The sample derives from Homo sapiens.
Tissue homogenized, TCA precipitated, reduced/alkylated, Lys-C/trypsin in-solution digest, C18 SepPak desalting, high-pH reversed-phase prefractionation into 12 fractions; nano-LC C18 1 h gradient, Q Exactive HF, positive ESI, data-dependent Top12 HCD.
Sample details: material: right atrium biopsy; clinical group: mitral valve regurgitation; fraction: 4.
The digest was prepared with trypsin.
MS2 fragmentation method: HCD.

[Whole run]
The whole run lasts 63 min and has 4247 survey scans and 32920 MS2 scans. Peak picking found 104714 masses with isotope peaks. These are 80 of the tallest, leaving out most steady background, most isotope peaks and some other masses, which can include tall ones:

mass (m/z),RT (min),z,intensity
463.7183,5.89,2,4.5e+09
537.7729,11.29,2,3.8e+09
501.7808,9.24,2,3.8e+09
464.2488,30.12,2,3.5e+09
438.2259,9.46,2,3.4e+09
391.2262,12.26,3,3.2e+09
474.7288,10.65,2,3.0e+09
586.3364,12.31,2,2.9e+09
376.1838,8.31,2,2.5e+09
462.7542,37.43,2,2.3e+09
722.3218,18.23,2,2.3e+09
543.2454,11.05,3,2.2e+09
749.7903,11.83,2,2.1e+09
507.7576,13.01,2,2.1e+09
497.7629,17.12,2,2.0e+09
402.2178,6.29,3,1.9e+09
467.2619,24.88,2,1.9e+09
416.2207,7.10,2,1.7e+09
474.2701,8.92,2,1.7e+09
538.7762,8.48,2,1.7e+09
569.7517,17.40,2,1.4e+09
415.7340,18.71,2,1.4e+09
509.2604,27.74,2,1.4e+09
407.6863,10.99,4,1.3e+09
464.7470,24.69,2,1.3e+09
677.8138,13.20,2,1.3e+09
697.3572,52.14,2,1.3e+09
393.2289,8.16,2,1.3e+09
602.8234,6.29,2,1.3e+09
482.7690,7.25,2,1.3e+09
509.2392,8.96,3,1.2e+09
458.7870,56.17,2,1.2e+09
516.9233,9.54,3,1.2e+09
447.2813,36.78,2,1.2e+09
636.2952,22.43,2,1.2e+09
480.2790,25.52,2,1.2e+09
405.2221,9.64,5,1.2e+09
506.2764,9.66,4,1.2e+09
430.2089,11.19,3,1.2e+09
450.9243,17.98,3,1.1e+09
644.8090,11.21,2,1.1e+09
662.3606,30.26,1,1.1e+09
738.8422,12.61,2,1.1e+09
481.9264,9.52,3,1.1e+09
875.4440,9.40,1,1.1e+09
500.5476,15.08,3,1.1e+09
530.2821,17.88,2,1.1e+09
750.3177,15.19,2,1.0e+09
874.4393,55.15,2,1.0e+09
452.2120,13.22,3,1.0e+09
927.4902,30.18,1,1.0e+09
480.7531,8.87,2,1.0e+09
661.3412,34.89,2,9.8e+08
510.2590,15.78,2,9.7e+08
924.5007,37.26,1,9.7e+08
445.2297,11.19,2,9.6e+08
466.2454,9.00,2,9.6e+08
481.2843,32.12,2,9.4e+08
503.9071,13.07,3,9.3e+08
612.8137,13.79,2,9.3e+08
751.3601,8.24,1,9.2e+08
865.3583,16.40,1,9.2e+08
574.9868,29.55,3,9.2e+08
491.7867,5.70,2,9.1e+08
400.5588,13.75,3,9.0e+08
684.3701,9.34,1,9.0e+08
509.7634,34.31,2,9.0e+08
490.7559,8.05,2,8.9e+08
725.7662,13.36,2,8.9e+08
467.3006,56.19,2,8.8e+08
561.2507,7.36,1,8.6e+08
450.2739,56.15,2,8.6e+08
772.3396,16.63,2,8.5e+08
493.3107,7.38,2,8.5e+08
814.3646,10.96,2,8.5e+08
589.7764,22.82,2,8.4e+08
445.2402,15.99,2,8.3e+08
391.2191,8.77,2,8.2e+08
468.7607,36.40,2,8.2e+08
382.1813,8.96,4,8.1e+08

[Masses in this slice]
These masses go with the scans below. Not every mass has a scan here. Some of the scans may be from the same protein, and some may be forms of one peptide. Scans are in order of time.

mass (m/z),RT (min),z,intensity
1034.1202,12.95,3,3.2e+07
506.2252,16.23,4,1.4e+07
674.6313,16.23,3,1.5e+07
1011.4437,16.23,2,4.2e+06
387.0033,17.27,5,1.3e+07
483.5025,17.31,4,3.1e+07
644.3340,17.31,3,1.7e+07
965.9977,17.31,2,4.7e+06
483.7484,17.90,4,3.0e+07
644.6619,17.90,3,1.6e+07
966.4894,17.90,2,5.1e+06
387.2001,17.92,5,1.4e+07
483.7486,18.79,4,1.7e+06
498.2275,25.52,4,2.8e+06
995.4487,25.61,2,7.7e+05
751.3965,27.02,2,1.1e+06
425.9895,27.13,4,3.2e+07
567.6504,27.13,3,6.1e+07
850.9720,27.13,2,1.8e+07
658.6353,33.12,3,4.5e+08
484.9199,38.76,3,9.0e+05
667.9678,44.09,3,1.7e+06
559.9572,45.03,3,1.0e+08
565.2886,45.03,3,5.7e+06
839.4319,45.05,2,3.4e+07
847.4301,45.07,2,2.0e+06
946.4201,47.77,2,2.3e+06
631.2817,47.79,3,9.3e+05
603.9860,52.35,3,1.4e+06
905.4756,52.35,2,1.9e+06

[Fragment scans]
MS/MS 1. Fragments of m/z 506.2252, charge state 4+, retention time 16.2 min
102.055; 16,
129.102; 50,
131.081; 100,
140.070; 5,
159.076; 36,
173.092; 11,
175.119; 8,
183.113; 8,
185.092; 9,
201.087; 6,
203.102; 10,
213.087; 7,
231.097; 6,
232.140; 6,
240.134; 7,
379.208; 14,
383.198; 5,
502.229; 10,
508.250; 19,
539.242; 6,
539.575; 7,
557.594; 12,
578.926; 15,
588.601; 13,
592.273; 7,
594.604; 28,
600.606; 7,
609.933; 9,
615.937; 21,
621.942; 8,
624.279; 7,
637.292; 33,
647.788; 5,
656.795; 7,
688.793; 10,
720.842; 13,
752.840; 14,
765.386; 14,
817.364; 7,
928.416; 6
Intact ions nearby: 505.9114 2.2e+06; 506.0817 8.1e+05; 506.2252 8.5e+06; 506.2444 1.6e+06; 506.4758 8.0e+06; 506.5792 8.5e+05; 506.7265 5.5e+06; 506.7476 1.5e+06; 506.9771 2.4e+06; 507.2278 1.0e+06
Top candidate: SAETEKEM[Oxidation]ATM[Dioxidation]KEEFGR [high, 90%]
From: Myosin-6 (MYH6, P13533)
Assigned peaks: immonium E (102.055), a2 (131.081), b2 (159.076), int AT (173.092), y1 (175.119), int AE (201.087), int ET-CO (203.102), int ET-H2O (213.087), int ET (231.097), y2 (232.140), y3 (379.208), y6^2 (383.198), y12^3 (502.229), y4 (508.250), y14^3 (578.926), y15^3 (621.942), y5 (637.292), y11-CH4SO^2 (656.795), y11^2 (688.793), y12-CH4SO^2 (720.842), y12^2 (752.840), y6 (765.386), y13^2 (817.364), y7 (928.416)

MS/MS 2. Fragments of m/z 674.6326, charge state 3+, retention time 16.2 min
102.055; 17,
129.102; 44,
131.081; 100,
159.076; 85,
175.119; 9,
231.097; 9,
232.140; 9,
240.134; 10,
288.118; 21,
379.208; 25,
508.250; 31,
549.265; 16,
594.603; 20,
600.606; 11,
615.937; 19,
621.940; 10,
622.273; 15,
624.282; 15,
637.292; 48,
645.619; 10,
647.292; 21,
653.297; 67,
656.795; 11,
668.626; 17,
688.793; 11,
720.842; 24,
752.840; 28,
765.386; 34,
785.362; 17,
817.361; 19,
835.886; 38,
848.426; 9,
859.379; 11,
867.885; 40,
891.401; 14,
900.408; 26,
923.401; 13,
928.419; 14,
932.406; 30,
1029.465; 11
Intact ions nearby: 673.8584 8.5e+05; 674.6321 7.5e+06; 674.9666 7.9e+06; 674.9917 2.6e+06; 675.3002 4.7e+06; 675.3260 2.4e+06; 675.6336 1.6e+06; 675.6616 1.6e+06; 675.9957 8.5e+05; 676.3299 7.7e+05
Same neutral mass as scan 1, at another charge and at about the same time. A modification may sit on another residue here, which would move the fragments between the two sites. Shared peaks include scan 1's y3, y4, y5, y6, y11^2, y12^2, y13^2 and y15^3.
Top candidate: SAETEKEM[Dioxidation]ATM[Oxidation]KEEFGR [high, 90%]
From: Myosin-6 (MYH6, P13533)
Assigned peaks: immonium E (102.055), a2 (131.081), b2 (159.076), y1 (175.119), int ET (231.097), y2 (232.140), b3 (288.118), y3 (379.208), y4 (508.250), y15^3 (621.940), y15^3 M+1 (622.273), y5 (637.292), y16^3 (645.619), prec-CH4SO^3 (653.297), y11-CH4SO^2 (656.795), prec-H2O^3 (668.626), y11^2 (688.793), y12-CH4SO^2 (720.842), y12^2 (752.840), y6 (765.386), y13-CH4SO^2 (785.362), y13^2 (817.361), y14-CH4SO^2 (835.886), y7-CH4SO (848.426), y14-NH3^2 (859.379), y14^2 (867.885), y15-CH4SO^2 (900.408), y15-H2O^2 (923.401), y15^2 (932.406)

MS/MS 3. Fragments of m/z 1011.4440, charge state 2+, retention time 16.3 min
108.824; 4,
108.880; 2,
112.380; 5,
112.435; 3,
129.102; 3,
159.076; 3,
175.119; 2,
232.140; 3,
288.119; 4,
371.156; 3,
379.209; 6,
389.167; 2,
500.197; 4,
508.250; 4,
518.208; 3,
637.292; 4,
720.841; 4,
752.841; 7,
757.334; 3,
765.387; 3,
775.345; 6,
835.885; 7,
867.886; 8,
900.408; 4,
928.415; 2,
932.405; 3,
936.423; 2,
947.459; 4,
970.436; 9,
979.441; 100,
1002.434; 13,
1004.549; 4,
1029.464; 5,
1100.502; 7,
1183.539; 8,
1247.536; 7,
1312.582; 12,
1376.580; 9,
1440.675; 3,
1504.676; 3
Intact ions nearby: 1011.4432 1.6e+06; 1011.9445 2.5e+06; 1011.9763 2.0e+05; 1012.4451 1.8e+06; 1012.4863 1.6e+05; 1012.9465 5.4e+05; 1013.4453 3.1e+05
Same neutral mass as scan 1, at another charge and at about the same time. Recurring here: scan 1's y1, y2, y3, y4, y5, y6, y7 and y12^2.
Top candidate: SAETEKEM[Oxidation]ATM[Dioxidation]KEEFGR [high, 90%]
From: Myosin-6 (MYH6, P13533)
Assigned peaks: b2 (159.076), y1 (175.119), y2 (232.140), b3 (288.119), b4-H2O (371.156), y3 (379.209), b4 (389.167), b5-H2O (500.197), y4 (508.250), b5 (518.208), y5 (637.292), y12-CH4SO^2 (720.841), y12^2 (752.841), b7-H2O (757.334), y6 (765.387), b7 (775.345), y14-CH4SO^2 (835.885), y14^2 (867.886), y15-CH4SO^2 (900.408), y7 (928.415), y15^2 (932.405), prec-CH4SO^2 (979.441), prec-H2O^2 (1002.434), y8 (1029.464), y9 (1100.502), y10-CH4SO (1183.539), y10 (1247.536), y11-CH4SO (1312.582), y11 (1376.580), y12-CH4SO (1440.675), y12 (1504.676)

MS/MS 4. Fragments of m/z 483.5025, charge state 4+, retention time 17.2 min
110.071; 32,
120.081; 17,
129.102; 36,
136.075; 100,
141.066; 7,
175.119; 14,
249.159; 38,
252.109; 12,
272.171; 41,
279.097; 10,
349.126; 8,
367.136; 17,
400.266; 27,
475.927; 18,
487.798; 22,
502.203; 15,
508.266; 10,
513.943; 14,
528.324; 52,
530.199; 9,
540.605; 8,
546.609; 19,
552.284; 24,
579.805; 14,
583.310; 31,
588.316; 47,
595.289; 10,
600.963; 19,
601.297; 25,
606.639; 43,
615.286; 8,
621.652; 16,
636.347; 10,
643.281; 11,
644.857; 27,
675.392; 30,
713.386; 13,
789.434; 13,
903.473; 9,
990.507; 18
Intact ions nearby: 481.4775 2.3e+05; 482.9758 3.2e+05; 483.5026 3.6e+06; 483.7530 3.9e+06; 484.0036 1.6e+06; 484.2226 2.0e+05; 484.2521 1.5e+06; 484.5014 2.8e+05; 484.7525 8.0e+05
Top candidate: LYDNHLGKSNNFQKPR [very high, 99%]
From: Myosin-6 (MYH6, P13533)
Assigned peaks: immonium H (110.071), immonium F (120.081), immonium Y (136.075), y1 (175.119), a2 (249.159), int NH (252.109), y2 (272.171), int YD (279.097), int DNH (367.136), y3 (400.266), y12^3 (475.927), y13^3 (513.943), y4 (528.324), int YDNH (530.199), y14^3 (552.284), y10-NH3^2 (579.805), y10^2 (588.316), y15^3 (606.639), a5 (615.286), y11-NH3^2 (636.347), b5 (643.281), y11^2 (644.857), y5 (675.392), y12^2 (713.386), y6 (789.434), y7 (903.473), y8 (990.507)

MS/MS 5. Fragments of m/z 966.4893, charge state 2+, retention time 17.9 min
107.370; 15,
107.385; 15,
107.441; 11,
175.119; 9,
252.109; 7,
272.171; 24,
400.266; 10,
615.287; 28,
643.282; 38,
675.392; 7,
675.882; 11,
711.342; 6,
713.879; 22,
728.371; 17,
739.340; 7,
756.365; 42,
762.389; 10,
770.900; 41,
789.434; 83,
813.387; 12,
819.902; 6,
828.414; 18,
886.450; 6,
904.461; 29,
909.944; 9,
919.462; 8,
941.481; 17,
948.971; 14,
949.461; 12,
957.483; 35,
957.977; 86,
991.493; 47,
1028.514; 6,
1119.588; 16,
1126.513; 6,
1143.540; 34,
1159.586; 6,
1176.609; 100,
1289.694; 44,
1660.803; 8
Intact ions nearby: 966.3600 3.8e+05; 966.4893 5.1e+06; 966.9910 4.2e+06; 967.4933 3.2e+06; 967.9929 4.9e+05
Relative to scan 4, this peptide measures about 0.98 Da heavier. Shared peaks include that scan's b5, y1, y2, y3, y5 and y6. Shifted by that mass, divided by the ion's charge: scan 4's y7 to 904.461, y8 to 991.493, y12^2 to 713.879.
Top candidate: LYDNHLGKSN[Deamidated]NFQKPR [very high, 99%]
From: Myosin-6 (MYH6, P13533)
Assigned peaks: y1 (175.119), int NH (252.109), y2 (272.171), y3 (400.266), a5 (615.287), b5 (643.282), y5 (675.392), y12^2 (713.879), a6 (728.371), b6-NH3 (739.340), b6 (756.365), y13-NH3^2 (762.389), y13^2 (770.900), y6 (789.434), b7 (813.387), y14-NH3^2 (819.902), y14^2 (828.414), y7 (904.461), y15^2 (909.944), b8 (941.481), prec-H2O^2 (957.483), prec-NH3^2 (957.977), y8 (991.493), b9 (1028.514), y9 (1119.588), b10-NH3 (1126.513), b10 (1143.540), y10-NH3 (1159.586), y10 (1176.609), y11 (1289.694), b14 (1660.803)

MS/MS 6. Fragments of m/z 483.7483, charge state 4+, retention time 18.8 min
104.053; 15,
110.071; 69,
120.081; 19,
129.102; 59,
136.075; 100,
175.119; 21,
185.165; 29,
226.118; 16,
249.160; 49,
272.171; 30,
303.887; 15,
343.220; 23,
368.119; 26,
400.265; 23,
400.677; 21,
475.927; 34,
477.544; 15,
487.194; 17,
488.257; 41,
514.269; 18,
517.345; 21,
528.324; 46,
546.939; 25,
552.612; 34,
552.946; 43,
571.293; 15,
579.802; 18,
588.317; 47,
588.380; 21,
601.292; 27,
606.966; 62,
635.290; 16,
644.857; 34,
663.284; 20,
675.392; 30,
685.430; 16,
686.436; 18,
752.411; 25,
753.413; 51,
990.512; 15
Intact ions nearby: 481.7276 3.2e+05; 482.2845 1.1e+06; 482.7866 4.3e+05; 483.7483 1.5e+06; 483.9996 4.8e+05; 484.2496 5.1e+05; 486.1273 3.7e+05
The same neutral mass as scan 5, at another charge. A modification may sit on another residue here, which would move the fragments between the two sites. The peaks in common include scan 5's y1, y2, y3 and y5.
Top candidate: LYDN[Deamidated]HLGKSNNFQKPR [high, 90%]
From: Myosin-6 (MYH6, P13533)
Assigned peaks: immonium H (110.071), immonium F (120.081), immonium Y (136.075), y1 (175.119), a2 (249.160), y2 (272.171), int DN[Deamidated]H (368.119), y3 (400.265), y12^3 (475.927), y13^3 (514.269), y4 (528.324), y14^3 (552.612), y14^3 M+1 (552.946), y10-NH3^2 (579.802), y10^2 (588.317), y15^3 (606.966), y11^2 (644.857), y5 (675.392), y8 (990.512)

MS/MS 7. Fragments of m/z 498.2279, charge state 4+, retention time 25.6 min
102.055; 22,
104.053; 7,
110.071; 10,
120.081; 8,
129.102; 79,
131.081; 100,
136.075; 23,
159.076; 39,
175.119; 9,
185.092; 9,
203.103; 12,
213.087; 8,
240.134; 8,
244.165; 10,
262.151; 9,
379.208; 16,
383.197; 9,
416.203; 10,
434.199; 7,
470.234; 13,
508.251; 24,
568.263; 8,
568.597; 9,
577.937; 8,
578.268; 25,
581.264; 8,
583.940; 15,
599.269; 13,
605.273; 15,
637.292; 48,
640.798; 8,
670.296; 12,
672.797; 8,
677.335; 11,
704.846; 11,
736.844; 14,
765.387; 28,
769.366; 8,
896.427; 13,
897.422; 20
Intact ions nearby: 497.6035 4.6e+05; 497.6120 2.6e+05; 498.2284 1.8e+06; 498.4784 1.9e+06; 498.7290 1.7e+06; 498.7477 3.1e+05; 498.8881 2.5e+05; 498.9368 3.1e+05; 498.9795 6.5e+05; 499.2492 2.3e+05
Against scan 1, the neutral mass is about 31.99 Da lighter. Recurring here: scan 1's b2, y1, y3, y4, y5, y6 and y6^2. Moved by the same mass, divided by the ion's charge: that scan's y7 to 896.427, y11^2 to 672.797, y12^2 to 736.844, y14^3 to 568.263.
Top candidate: SAETEKEM[Oxidation]ATMKEEFGR [high, 95%]
From: Myosin-6 (MYH6, P13533)
Assigned peaks: immonium E (102.055), immonium M (104.053), immonium F (120.081), a2 (131.081), b2 (159.076), y1 (175.119), y3 (379.208), y6^2 (383.197), y4 (508.251), y14^3 (568.263), y14^3 M+1 (568.597), y10-H2O^2 (599.269), y5 (637.292), y11-CH4SO^2 (640.798), y11^2 (672.797), y12-CH4SO^2 (704.846), y12^2 (736.844), y6 (765.387), y7 (896.427)

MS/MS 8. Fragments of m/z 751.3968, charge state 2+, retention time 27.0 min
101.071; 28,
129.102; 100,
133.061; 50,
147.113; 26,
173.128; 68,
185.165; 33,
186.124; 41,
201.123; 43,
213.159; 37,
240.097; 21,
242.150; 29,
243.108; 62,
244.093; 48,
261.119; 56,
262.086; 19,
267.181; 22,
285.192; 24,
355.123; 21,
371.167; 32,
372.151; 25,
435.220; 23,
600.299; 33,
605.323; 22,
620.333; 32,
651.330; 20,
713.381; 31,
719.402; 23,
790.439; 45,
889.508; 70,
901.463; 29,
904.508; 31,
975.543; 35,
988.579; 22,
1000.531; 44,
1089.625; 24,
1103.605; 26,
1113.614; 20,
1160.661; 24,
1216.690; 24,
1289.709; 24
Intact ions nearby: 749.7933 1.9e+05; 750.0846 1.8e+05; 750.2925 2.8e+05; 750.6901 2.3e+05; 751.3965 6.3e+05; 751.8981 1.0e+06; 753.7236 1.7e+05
Top candidate: TVTVKEDQVLQQN [very high, 99%]
From: Myosin-6 (MYH6, P13533)
Assigned peaks: immonium Q (101.071), y1 (133.061), a2 (173.128), b2 (201.123), y2-H2O (243.108), y2-NH3 (244.093), y2 (261.119), y3-H2O (371.167), y3-NH3 (372.151), b8 (901.463), b9 (1000.531), b10 (1113.614)

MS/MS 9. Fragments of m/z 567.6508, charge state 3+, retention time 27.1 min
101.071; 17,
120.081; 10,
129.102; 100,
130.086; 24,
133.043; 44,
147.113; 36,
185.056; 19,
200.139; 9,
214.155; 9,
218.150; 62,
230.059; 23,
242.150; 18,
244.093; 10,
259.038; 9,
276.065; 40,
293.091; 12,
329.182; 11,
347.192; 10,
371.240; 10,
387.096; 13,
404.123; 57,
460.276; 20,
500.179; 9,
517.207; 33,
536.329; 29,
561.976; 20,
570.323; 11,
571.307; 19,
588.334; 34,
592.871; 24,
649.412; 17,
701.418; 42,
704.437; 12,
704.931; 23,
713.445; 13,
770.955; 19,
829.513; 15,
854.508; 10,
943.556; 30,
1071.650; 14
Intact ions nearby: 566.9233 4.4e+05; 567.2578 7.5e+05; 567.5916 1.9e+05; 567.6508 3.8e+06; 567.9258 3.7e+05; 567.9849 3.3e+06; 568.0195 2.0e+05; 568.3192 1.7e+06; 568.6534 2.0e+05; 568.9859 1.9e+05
Top candidate: C[Carbamidomethyl]DQLIKNKIQLEAK [very high, 99%]
From: Myosin-6 (MYH6, P13533) (or a close relative)
Assigned peaks: immonium Q (101.071), y1-H2O (129.102), y1-NH3 (130.086), a1 (133.043), y1 (147.113), y2-H2O (200.139), int QL-CO (214.155), y2 (218.150), int QL (242.150), int DQ (244.093), b2 (276.065), y3-H2O (329.182), y3 (347.192), int KNK (371.240), b3-NH3 (387.096), b3 (404.123), y4 (460.276), b4-NH3 (500.179), b4 (517.207), y9^2 (536.329), prec-NH3^3 (561.976), y5-H2O (570.323), y5-NH3 (571.307), y5 (588.334), y10^2 (592.871), y11^2 (649.412), y6 (701.418), y12-H2O^2 (704.437), y12-NH3^2 (704.931), y12^2 (713.445), y13^2 (770.955), y7 (829.513), y8 (943.556), y9 (1071.650)

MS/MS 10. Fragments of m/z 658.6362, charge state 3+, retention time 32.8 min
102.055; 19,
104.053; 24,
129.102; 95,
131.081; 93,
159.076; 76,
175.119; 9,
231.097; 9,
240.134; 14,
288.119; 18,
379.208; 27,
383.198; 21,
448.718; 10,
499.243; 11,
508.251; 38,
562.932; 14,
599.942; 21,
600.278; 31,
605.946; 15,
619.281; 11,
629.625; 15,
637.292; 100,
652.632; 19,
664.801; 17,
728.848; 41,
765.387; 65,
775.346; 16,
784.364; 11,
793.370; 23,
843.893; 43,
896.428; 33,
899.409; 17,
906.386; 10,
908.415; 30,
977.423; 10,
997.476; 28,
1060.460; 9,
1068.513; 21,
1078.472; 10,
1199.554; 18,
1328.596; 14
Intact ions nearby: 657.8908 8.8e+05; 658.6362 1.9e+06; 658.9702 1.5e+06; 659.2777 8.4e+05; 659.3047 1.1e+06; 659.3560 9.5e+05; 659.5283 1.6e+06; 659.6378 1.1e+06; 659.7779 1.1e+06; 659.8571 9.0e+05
Compared with scan 7, this peptide measures about 16.00 Da lighter. Recurring here: scan 7's b2, y1, y3, y4, y5, y6, y6^2 and y7. Moved by the same mass, divided by the ion's charge: scan 7's y11^2 to 664.801, y12^2 to 728.848, y14^3 to 562.932.
Top candidate: SAETEKEMATMKEEFGR [very high, 99%]
From: Myosin-6 (MYH6, P13533)
Assigned peaks: immonium E (102.055), immonium M (104.053), a2 (131.081), b2 (159.076), y1 (175.119), int ET (231.097), b3 (288.119), y3 (379.208), y6^2 (383.198), y7^2 (448.718), y8^2 (499.243), y4 (508.251), y14^3 (562.932), y10^2 (600.278), y15^3 (605.946), y5-H2O (619.281), y16^3 (629.625), y5 (637.292), prec-H2O^3 (652.632), y11^2 (664.801), y12^2 (728.848), y6 (765.387), b7 (775.346), y13-H2O^2 (784.364), y13^2 (793.370), y14^2 (843.893), y7 (896.428), y15-H2O^2 (899.409), b8 (906.386), y15^2 (908.415), b9 (977.423), y8 (997.476), b10-H2O (1060.460), y9 (1068.513), b10 (1078.472), y10 (1199.554), y11 (1328.596)

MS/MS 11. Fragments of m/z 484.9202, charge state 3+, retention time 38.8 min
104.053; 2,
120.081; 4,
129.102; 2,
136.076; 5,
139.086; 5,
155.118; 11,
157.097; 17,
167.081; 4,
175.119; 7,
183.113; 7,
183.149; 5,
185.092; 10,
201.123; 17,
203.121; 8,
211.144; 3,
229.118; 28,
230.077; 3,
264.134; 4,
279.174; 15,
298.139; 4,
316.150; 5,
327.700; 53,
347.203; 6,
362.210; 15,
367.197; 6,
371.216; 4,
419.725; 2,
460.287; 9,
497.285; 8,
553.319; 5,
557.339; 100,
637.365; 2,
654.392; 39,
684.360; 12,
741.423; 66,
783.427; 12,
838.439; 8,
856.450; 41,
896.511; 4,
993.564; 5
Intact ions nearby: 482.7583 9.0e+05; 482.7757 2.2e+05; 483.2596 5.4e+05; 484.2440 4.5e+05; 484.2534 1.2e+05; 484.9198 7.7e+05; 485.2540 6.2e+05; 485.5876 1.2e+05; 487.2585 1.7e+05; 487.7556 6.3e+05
Top candidate: VMDNPLVMHQLR [high, 90%]
From: Myosin-6 (MYH6, P13533) (or a close relative)
Assigned peaks: immonium M (104.053), y1 (175.119), a2 (203.121), y8^2 (497.285), y4 (553.319), y5 (684.360), y6 (783.427), y7 (896.511), y8 (993.564)

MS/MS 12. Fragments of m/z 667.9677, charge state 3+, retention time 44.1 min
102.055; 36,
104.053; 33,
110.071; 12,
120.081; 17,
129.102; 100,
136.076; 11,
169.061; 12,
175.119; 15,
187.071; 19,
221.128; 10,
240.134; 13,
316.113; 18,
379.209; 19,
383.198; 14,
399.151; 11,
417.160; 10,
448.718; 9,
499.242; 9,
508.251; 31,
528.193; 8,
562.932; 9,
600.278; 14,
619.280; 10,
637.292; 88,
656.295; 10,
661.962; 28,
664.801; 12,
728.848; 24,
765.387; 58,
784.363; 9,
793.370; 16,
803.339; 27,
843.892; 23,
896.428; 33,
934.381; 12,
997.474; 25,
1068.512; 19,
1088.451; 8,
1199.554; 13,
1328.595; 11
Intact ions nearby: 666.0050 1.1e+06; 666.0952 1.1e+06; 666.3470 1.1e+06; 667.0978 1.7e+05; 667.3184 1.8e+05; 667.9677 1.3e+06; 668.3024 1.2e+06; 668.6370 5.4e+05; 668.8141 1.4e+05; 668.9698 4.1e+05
Relative to scan 10, this peptide measures about 27.99 Da heavier. Shared peaks include that scan's y10, y10^2, y11, y11^2, y12^2, y13^2, y14^2 and y14^3. Shifted by that mass: scan 10's b2 to 187.071, b3 to 316.113, b7 to 803.339, b8 to 934.381.
Top candidate: [Formyl]-SAETEKEMATMKEEFGR [high, 85%]
From: Myosin-6 (MYH6, P13533)
Assigned peaks: immonium E (102.055), immonium M (104.053), immonium F (120.081), b2-H2O (169.061), y1 (175.119), b2 (187.071), b3 (316.113), y3 (379.209), y6^2 (383.198), b4-H2O (399.151), b4 (417.160), y7^2 (448.718), y8^2 (499.242), y4 (508.251), b5-H2O (528.193), y14^3 (562.932), y10^2 (600.278), y5-H2O (619.280), y5 (637.292), prec-H2O^3 (661.962), y11^2 (664.801), y12^2 (728.848), y6 (765.387), y13-H2O^2 (784.363), y13^2 (793.370), b7 (803.339), y14^2 (843.892), y7 (896.428), b8 (934.381), y8 (997.474), y9 (1068.512), b10-H2O (1088.451), y10 (1199.554), y11 (1328.595)

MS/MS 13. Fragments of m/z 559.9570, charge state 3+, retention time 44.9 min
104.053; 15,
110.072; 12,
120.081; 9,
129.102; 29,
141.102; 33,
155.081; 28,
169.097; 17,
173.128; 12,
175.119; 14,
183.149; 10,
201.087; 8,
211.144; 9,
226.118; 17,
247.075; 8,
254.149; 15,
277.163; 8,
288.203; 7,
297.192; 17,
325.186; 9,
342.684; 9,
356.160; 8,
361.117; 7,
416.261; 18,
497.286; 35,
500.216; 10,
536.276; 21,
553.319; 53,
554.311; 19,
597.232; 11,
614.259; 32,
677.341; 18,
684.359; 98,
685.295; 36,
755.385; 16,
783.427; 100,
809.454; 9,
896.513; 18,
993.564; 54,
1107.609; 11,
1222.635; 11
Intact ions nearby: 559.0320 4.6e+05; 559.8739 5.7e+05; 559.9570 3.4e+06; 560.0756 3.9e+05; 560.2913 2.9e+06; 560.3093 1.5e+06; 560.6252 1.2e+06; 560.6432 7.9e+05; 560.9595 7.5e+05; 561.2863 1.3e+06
Against scan 11, this peptide measures about 225.11 Da heavier. Shared peaks include scan 11's y1, y4, y5, y6, y7, y8 and y8^2.
Top candidate: APGVMDNPLVMHQLR [very high, 99%]
From: Myosin-6 (MYH6, P13533)
Assigned peaks: immonium M (104.053), immonium H (110.072), a2 (141.102), int PG (155.081), b2 (169.097), y1 (175.119), int PL-CO (183.149), int PL (211.144), b3 (226.118), int MD (247.075), int PGV (254.149), y4^2 (277.163), y2 (288.203), a4 (297.192), b4 (325.186), y5^2 (342.684), int MDN (361.117), y3 (416.261), y8^2 (497.286), int PGVMD (500.216), y14^3 (536.276), y4 (553.319), y9^2 (554.311), int PGVMDN (614.259), y11^2 (677.341), y5 (684.359), b7 (685.295), y13^2 (755.385), y6 (783.427), y7 (896.513), y8 (993.564), y9 (1107.609), y10 (1222.635)

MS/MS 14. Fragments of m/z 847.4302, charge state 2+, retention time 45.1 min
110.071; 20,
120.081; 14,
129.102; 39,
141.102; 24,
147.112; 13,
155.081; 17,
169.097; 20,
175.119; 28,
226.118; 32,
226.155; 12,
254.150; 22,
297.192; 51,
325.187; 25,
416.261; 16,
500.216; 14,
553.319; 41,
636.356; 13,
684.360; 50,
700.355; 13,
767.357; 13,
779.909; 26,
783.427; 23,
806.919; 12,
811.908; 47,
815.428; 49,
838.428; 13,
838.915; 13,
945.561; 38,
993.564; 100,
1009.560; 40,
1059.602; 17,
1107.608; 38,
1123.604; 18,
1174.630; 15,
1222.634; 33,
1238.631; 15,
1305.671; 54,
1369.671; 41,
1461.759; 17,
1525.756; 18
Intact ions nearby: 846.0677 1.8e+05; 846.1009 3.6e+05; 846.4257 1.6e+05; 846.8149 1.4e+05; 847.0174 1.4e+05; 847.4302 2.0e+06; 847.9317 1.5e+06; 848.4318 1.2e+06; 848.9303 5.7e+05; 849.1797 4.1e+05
Relative to scan 13, this peptide measures about 16.00 Da heavier. Shared peaks include scan 13's y1, y3, y4, y5, y6, y8, y9 and y10.
Top candidate: APGVM[Oxidation]DNPLVMHQLR [very high, 99%]
From: Myosin-6 (MYH6, P13533)
Assigned peaks: immonium H (110.071), a2 (141.102), int PG (155.081), b2 (169.097), y1 (175.119), b3 (226.118), int PGV (254.150), a4 (297.192), b4 (325.187), y3 (416.261), y4 (553.319), y5 (684.360), y14-CH4SO^2 (779.909), y6 (783.427), y14^2 (811.908), prec-CH4SO^2 (815.428), prec-H2O^2 (838.428), prec-NH3^2 (838.915), y8 (993.564), y9 (1107.608), y10 (1222.634), y11-CH4SO (1305.671), y11 (1369.671), y13-CH4SO (1461.759), y13 (1525.756)

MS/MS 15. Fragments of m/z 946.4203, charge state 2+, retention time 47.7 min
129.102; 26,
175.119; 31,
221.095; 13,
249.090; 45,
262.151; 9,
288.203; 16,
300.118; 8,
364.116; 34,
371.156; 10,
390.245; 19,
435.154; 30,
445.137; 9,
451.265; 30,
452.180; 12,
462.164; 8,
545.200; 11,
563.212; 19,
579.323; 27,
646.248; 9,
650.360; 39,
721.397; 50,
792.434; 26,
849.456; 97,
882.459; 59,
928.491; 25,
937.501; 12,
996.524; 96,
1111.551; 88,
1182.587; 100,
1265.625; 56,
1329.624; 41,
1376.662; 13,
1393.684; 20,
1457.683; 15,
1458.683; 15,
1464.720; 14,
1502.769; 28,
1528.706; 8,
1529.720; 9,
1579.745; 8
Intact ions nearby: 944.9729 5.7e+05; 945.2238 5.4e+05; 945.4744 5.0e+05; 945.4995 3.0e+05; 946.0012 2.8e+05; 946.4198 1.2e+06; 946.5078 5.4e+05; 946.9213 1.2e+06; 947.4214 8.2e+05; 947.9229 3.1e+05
Top candidate: M[Oxidation]TDAQM[Oxidation]ADFGAAAQYLR [very high, 99%]
From: Myosin-6 (MYH6, P13533)
Assigned peaks: y1 (175.119), a2 (221.095), b2 (249.090), y2 (288.203), b3-CH4SO (300.118), b3 (364.116), b4-CH4SO (371.156), b4 (435.154), y3 (451.265), int DAQM[Oxidation] (462.164), b5-H2O (545.200), b5 (563.212), y4 (579.323), b6-CH4SO (646.248), y5 (650.360), y6 (721.397), y7 (792.434), y8 (849.456), y9 (996.524), y10 (1111.551), y11 (1182.587), y12-CH4SO (1265.625), y12 (1329.624), y13-CH4SO (1393.684), y13 (1457.683), y13 M+1 (1458.683), y14-CH4SO (1464.720), y14 (1528.706), y14 M+1 (1529.720), y15-CH4SO (1579.745)

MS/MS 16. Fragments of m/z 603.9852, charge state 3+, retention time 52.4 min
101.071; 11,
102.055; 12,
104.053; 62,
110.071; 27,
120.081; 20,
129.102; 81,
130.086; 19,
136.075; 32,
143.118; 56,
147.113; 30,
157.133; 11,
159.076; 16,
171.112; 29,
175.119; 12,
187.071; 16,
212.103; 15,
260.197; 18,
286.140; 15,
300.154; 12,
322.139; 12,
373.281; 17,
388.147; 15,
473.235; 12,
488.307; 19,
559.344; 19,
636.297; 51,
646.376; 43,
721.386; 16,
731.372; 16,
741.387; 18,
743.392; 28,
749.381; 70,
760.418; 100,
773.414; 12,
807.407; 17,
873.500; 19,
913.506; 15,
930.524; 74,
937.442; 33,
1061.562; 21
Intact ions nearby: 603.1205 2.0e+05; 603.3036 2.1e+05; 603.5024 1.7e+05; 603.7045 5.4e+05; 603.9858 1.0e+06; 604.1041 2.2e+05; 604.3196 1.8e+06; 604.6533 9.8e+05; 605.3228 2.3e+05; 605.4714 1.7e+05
Top candidate: ADKSAYLMGLNSADLLK [very high, 99%]
From: Myosin-6 (MYH6, P13533) (or a close relative)
Assigned peaks: immonium M (104.053), y1-H2O (129.102), y1-NH3 (130.086), immonium Y (136.075), int GL-CO (143.118), y1 (147.113), a2 (159.076), int GL (171.112), b2 (187.071), y2 (260.197), int ADL (300.154), int SAY (322.139), y3 (373.281), int NSAD (388.147), b5 (473.235), y4 (488.307), y5 (559.344), b6 (636.297), y6 (646.376), a7 (721.386), b7-H2O (731.372), y7-NH3 (743.392), b7 (749.381), y7 (760.418), y8 (873.500), y9 (930.524), b9 (937.442), y10 (1061.562)

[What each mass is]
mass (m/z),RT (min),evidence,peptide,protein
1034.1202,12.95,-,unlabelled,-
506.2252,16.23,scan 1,SAETEKEM[Oxidation]ATM[Dioxidation]KEEFGR,MYH6
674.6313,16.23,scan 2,SAETEKEM[Dioxidation]ATM[Oxidation]KEEFGR,MYH6
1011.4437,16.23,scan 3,SAETEKEM[Oxidation]ATM[Dioxidation]KEEFGR,MYH6
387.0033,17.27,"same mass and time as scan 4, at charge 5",LYDNHLGKSNNFQKPR,MYH6
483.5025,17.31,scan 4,LYDNHLGKSNNFQKPR,MYH6
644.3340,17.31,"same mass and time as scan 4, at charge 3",LYDNHLGKSNNFQKPR,MYH6
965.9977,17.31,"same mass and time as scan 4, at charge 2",LYDNHLGKSNNFQKPR,MYH6
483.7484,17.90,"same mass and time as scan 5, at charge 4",LYDNHLGKSN[Deamidated]NFQKPR,MYH6
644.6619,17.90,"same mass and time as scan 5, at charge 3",LYDNHLGKSN[Deamidated]NFQKPR,MYH6
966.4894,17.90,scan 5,LYDNHLGKSN[Deamidated]NFQKPR,MYH6
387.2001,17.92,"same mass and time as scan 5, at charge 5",LYDNHLGKSN[Deamidated]NFQKPR,MYH6
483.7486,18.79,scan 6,LYDN[Deamidated]HLGKSNNFQKPR,MYH6
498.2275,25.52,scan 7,SAETEKEM[Oxidation]ATMKEEFGR,MYH6
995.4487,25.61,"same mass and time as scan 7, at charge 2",SAETEKEM[Oxidation]ATMKEEFGR,MYH6
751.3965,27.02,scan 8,TVTVKEDQVLQQN,MYH6
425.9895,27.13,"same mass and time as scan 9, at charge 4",C[Carbamidomethyl]DQLIKNKIQLEAK,MYH6 (or a close relative)
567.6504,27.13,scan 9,C[Carbamidomethyl]DQLIKNKIQLEAK,MYH6 (or a close relative)
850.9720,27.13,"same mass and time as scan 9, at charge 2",C[Carbamidomethyl]DQLIKNKIQLEAK,MYH6 (or a close relative)
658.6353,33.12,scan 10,SAETEKEMATMKEEFGR,MYH6
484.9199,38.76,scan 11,VMDNPLVMHQLR,MYH6 (or a close relative)
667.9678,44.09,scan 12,[Formyl]-SAETEKEMATMKEEFGR,MYH6
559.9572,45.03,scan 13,APGVMDNPLVMHQLR,MYH6
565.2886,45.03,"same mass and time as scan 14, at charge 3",APGVM[Oxidation]DNPLVMHQLR,MYH6
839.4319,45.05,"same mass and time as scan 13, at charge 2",APGVMDNPLVMHQLR,MYH6
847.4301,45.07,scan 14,APGVM[Oxidation]DNPLVMHQLR,MYH6
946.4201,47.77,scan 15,M[Oxidation]TDAQM[Oxidation]ADFGAAAQYLR,MYH6
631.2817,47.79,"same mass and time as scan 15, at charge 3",M[Oxidation]TDAQM[Oxidation]ADFGAAAQYLR,MYH6
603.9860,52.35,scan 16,ADKSAYLMGLNSADLLK,MYH6 (or a close relative)
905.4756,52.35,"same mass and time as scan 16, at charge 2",ADKSAYLMGLNSADLLK,MYH6 (or a close relative)

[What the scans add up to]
- Scans 1, 2, 3, 4, 5, 6, 7, 8, 9, 10, 11, 12, 13, 14, 15 and 16: 8 peptides of Myosin-6 (MYH6, P13533). These scans cover residues 1-17, 68-80, 382-398, 553-568, 682-696, 844-860 and 907-920 of its 1939 residues. 3 of the peptides could also come from a close relative.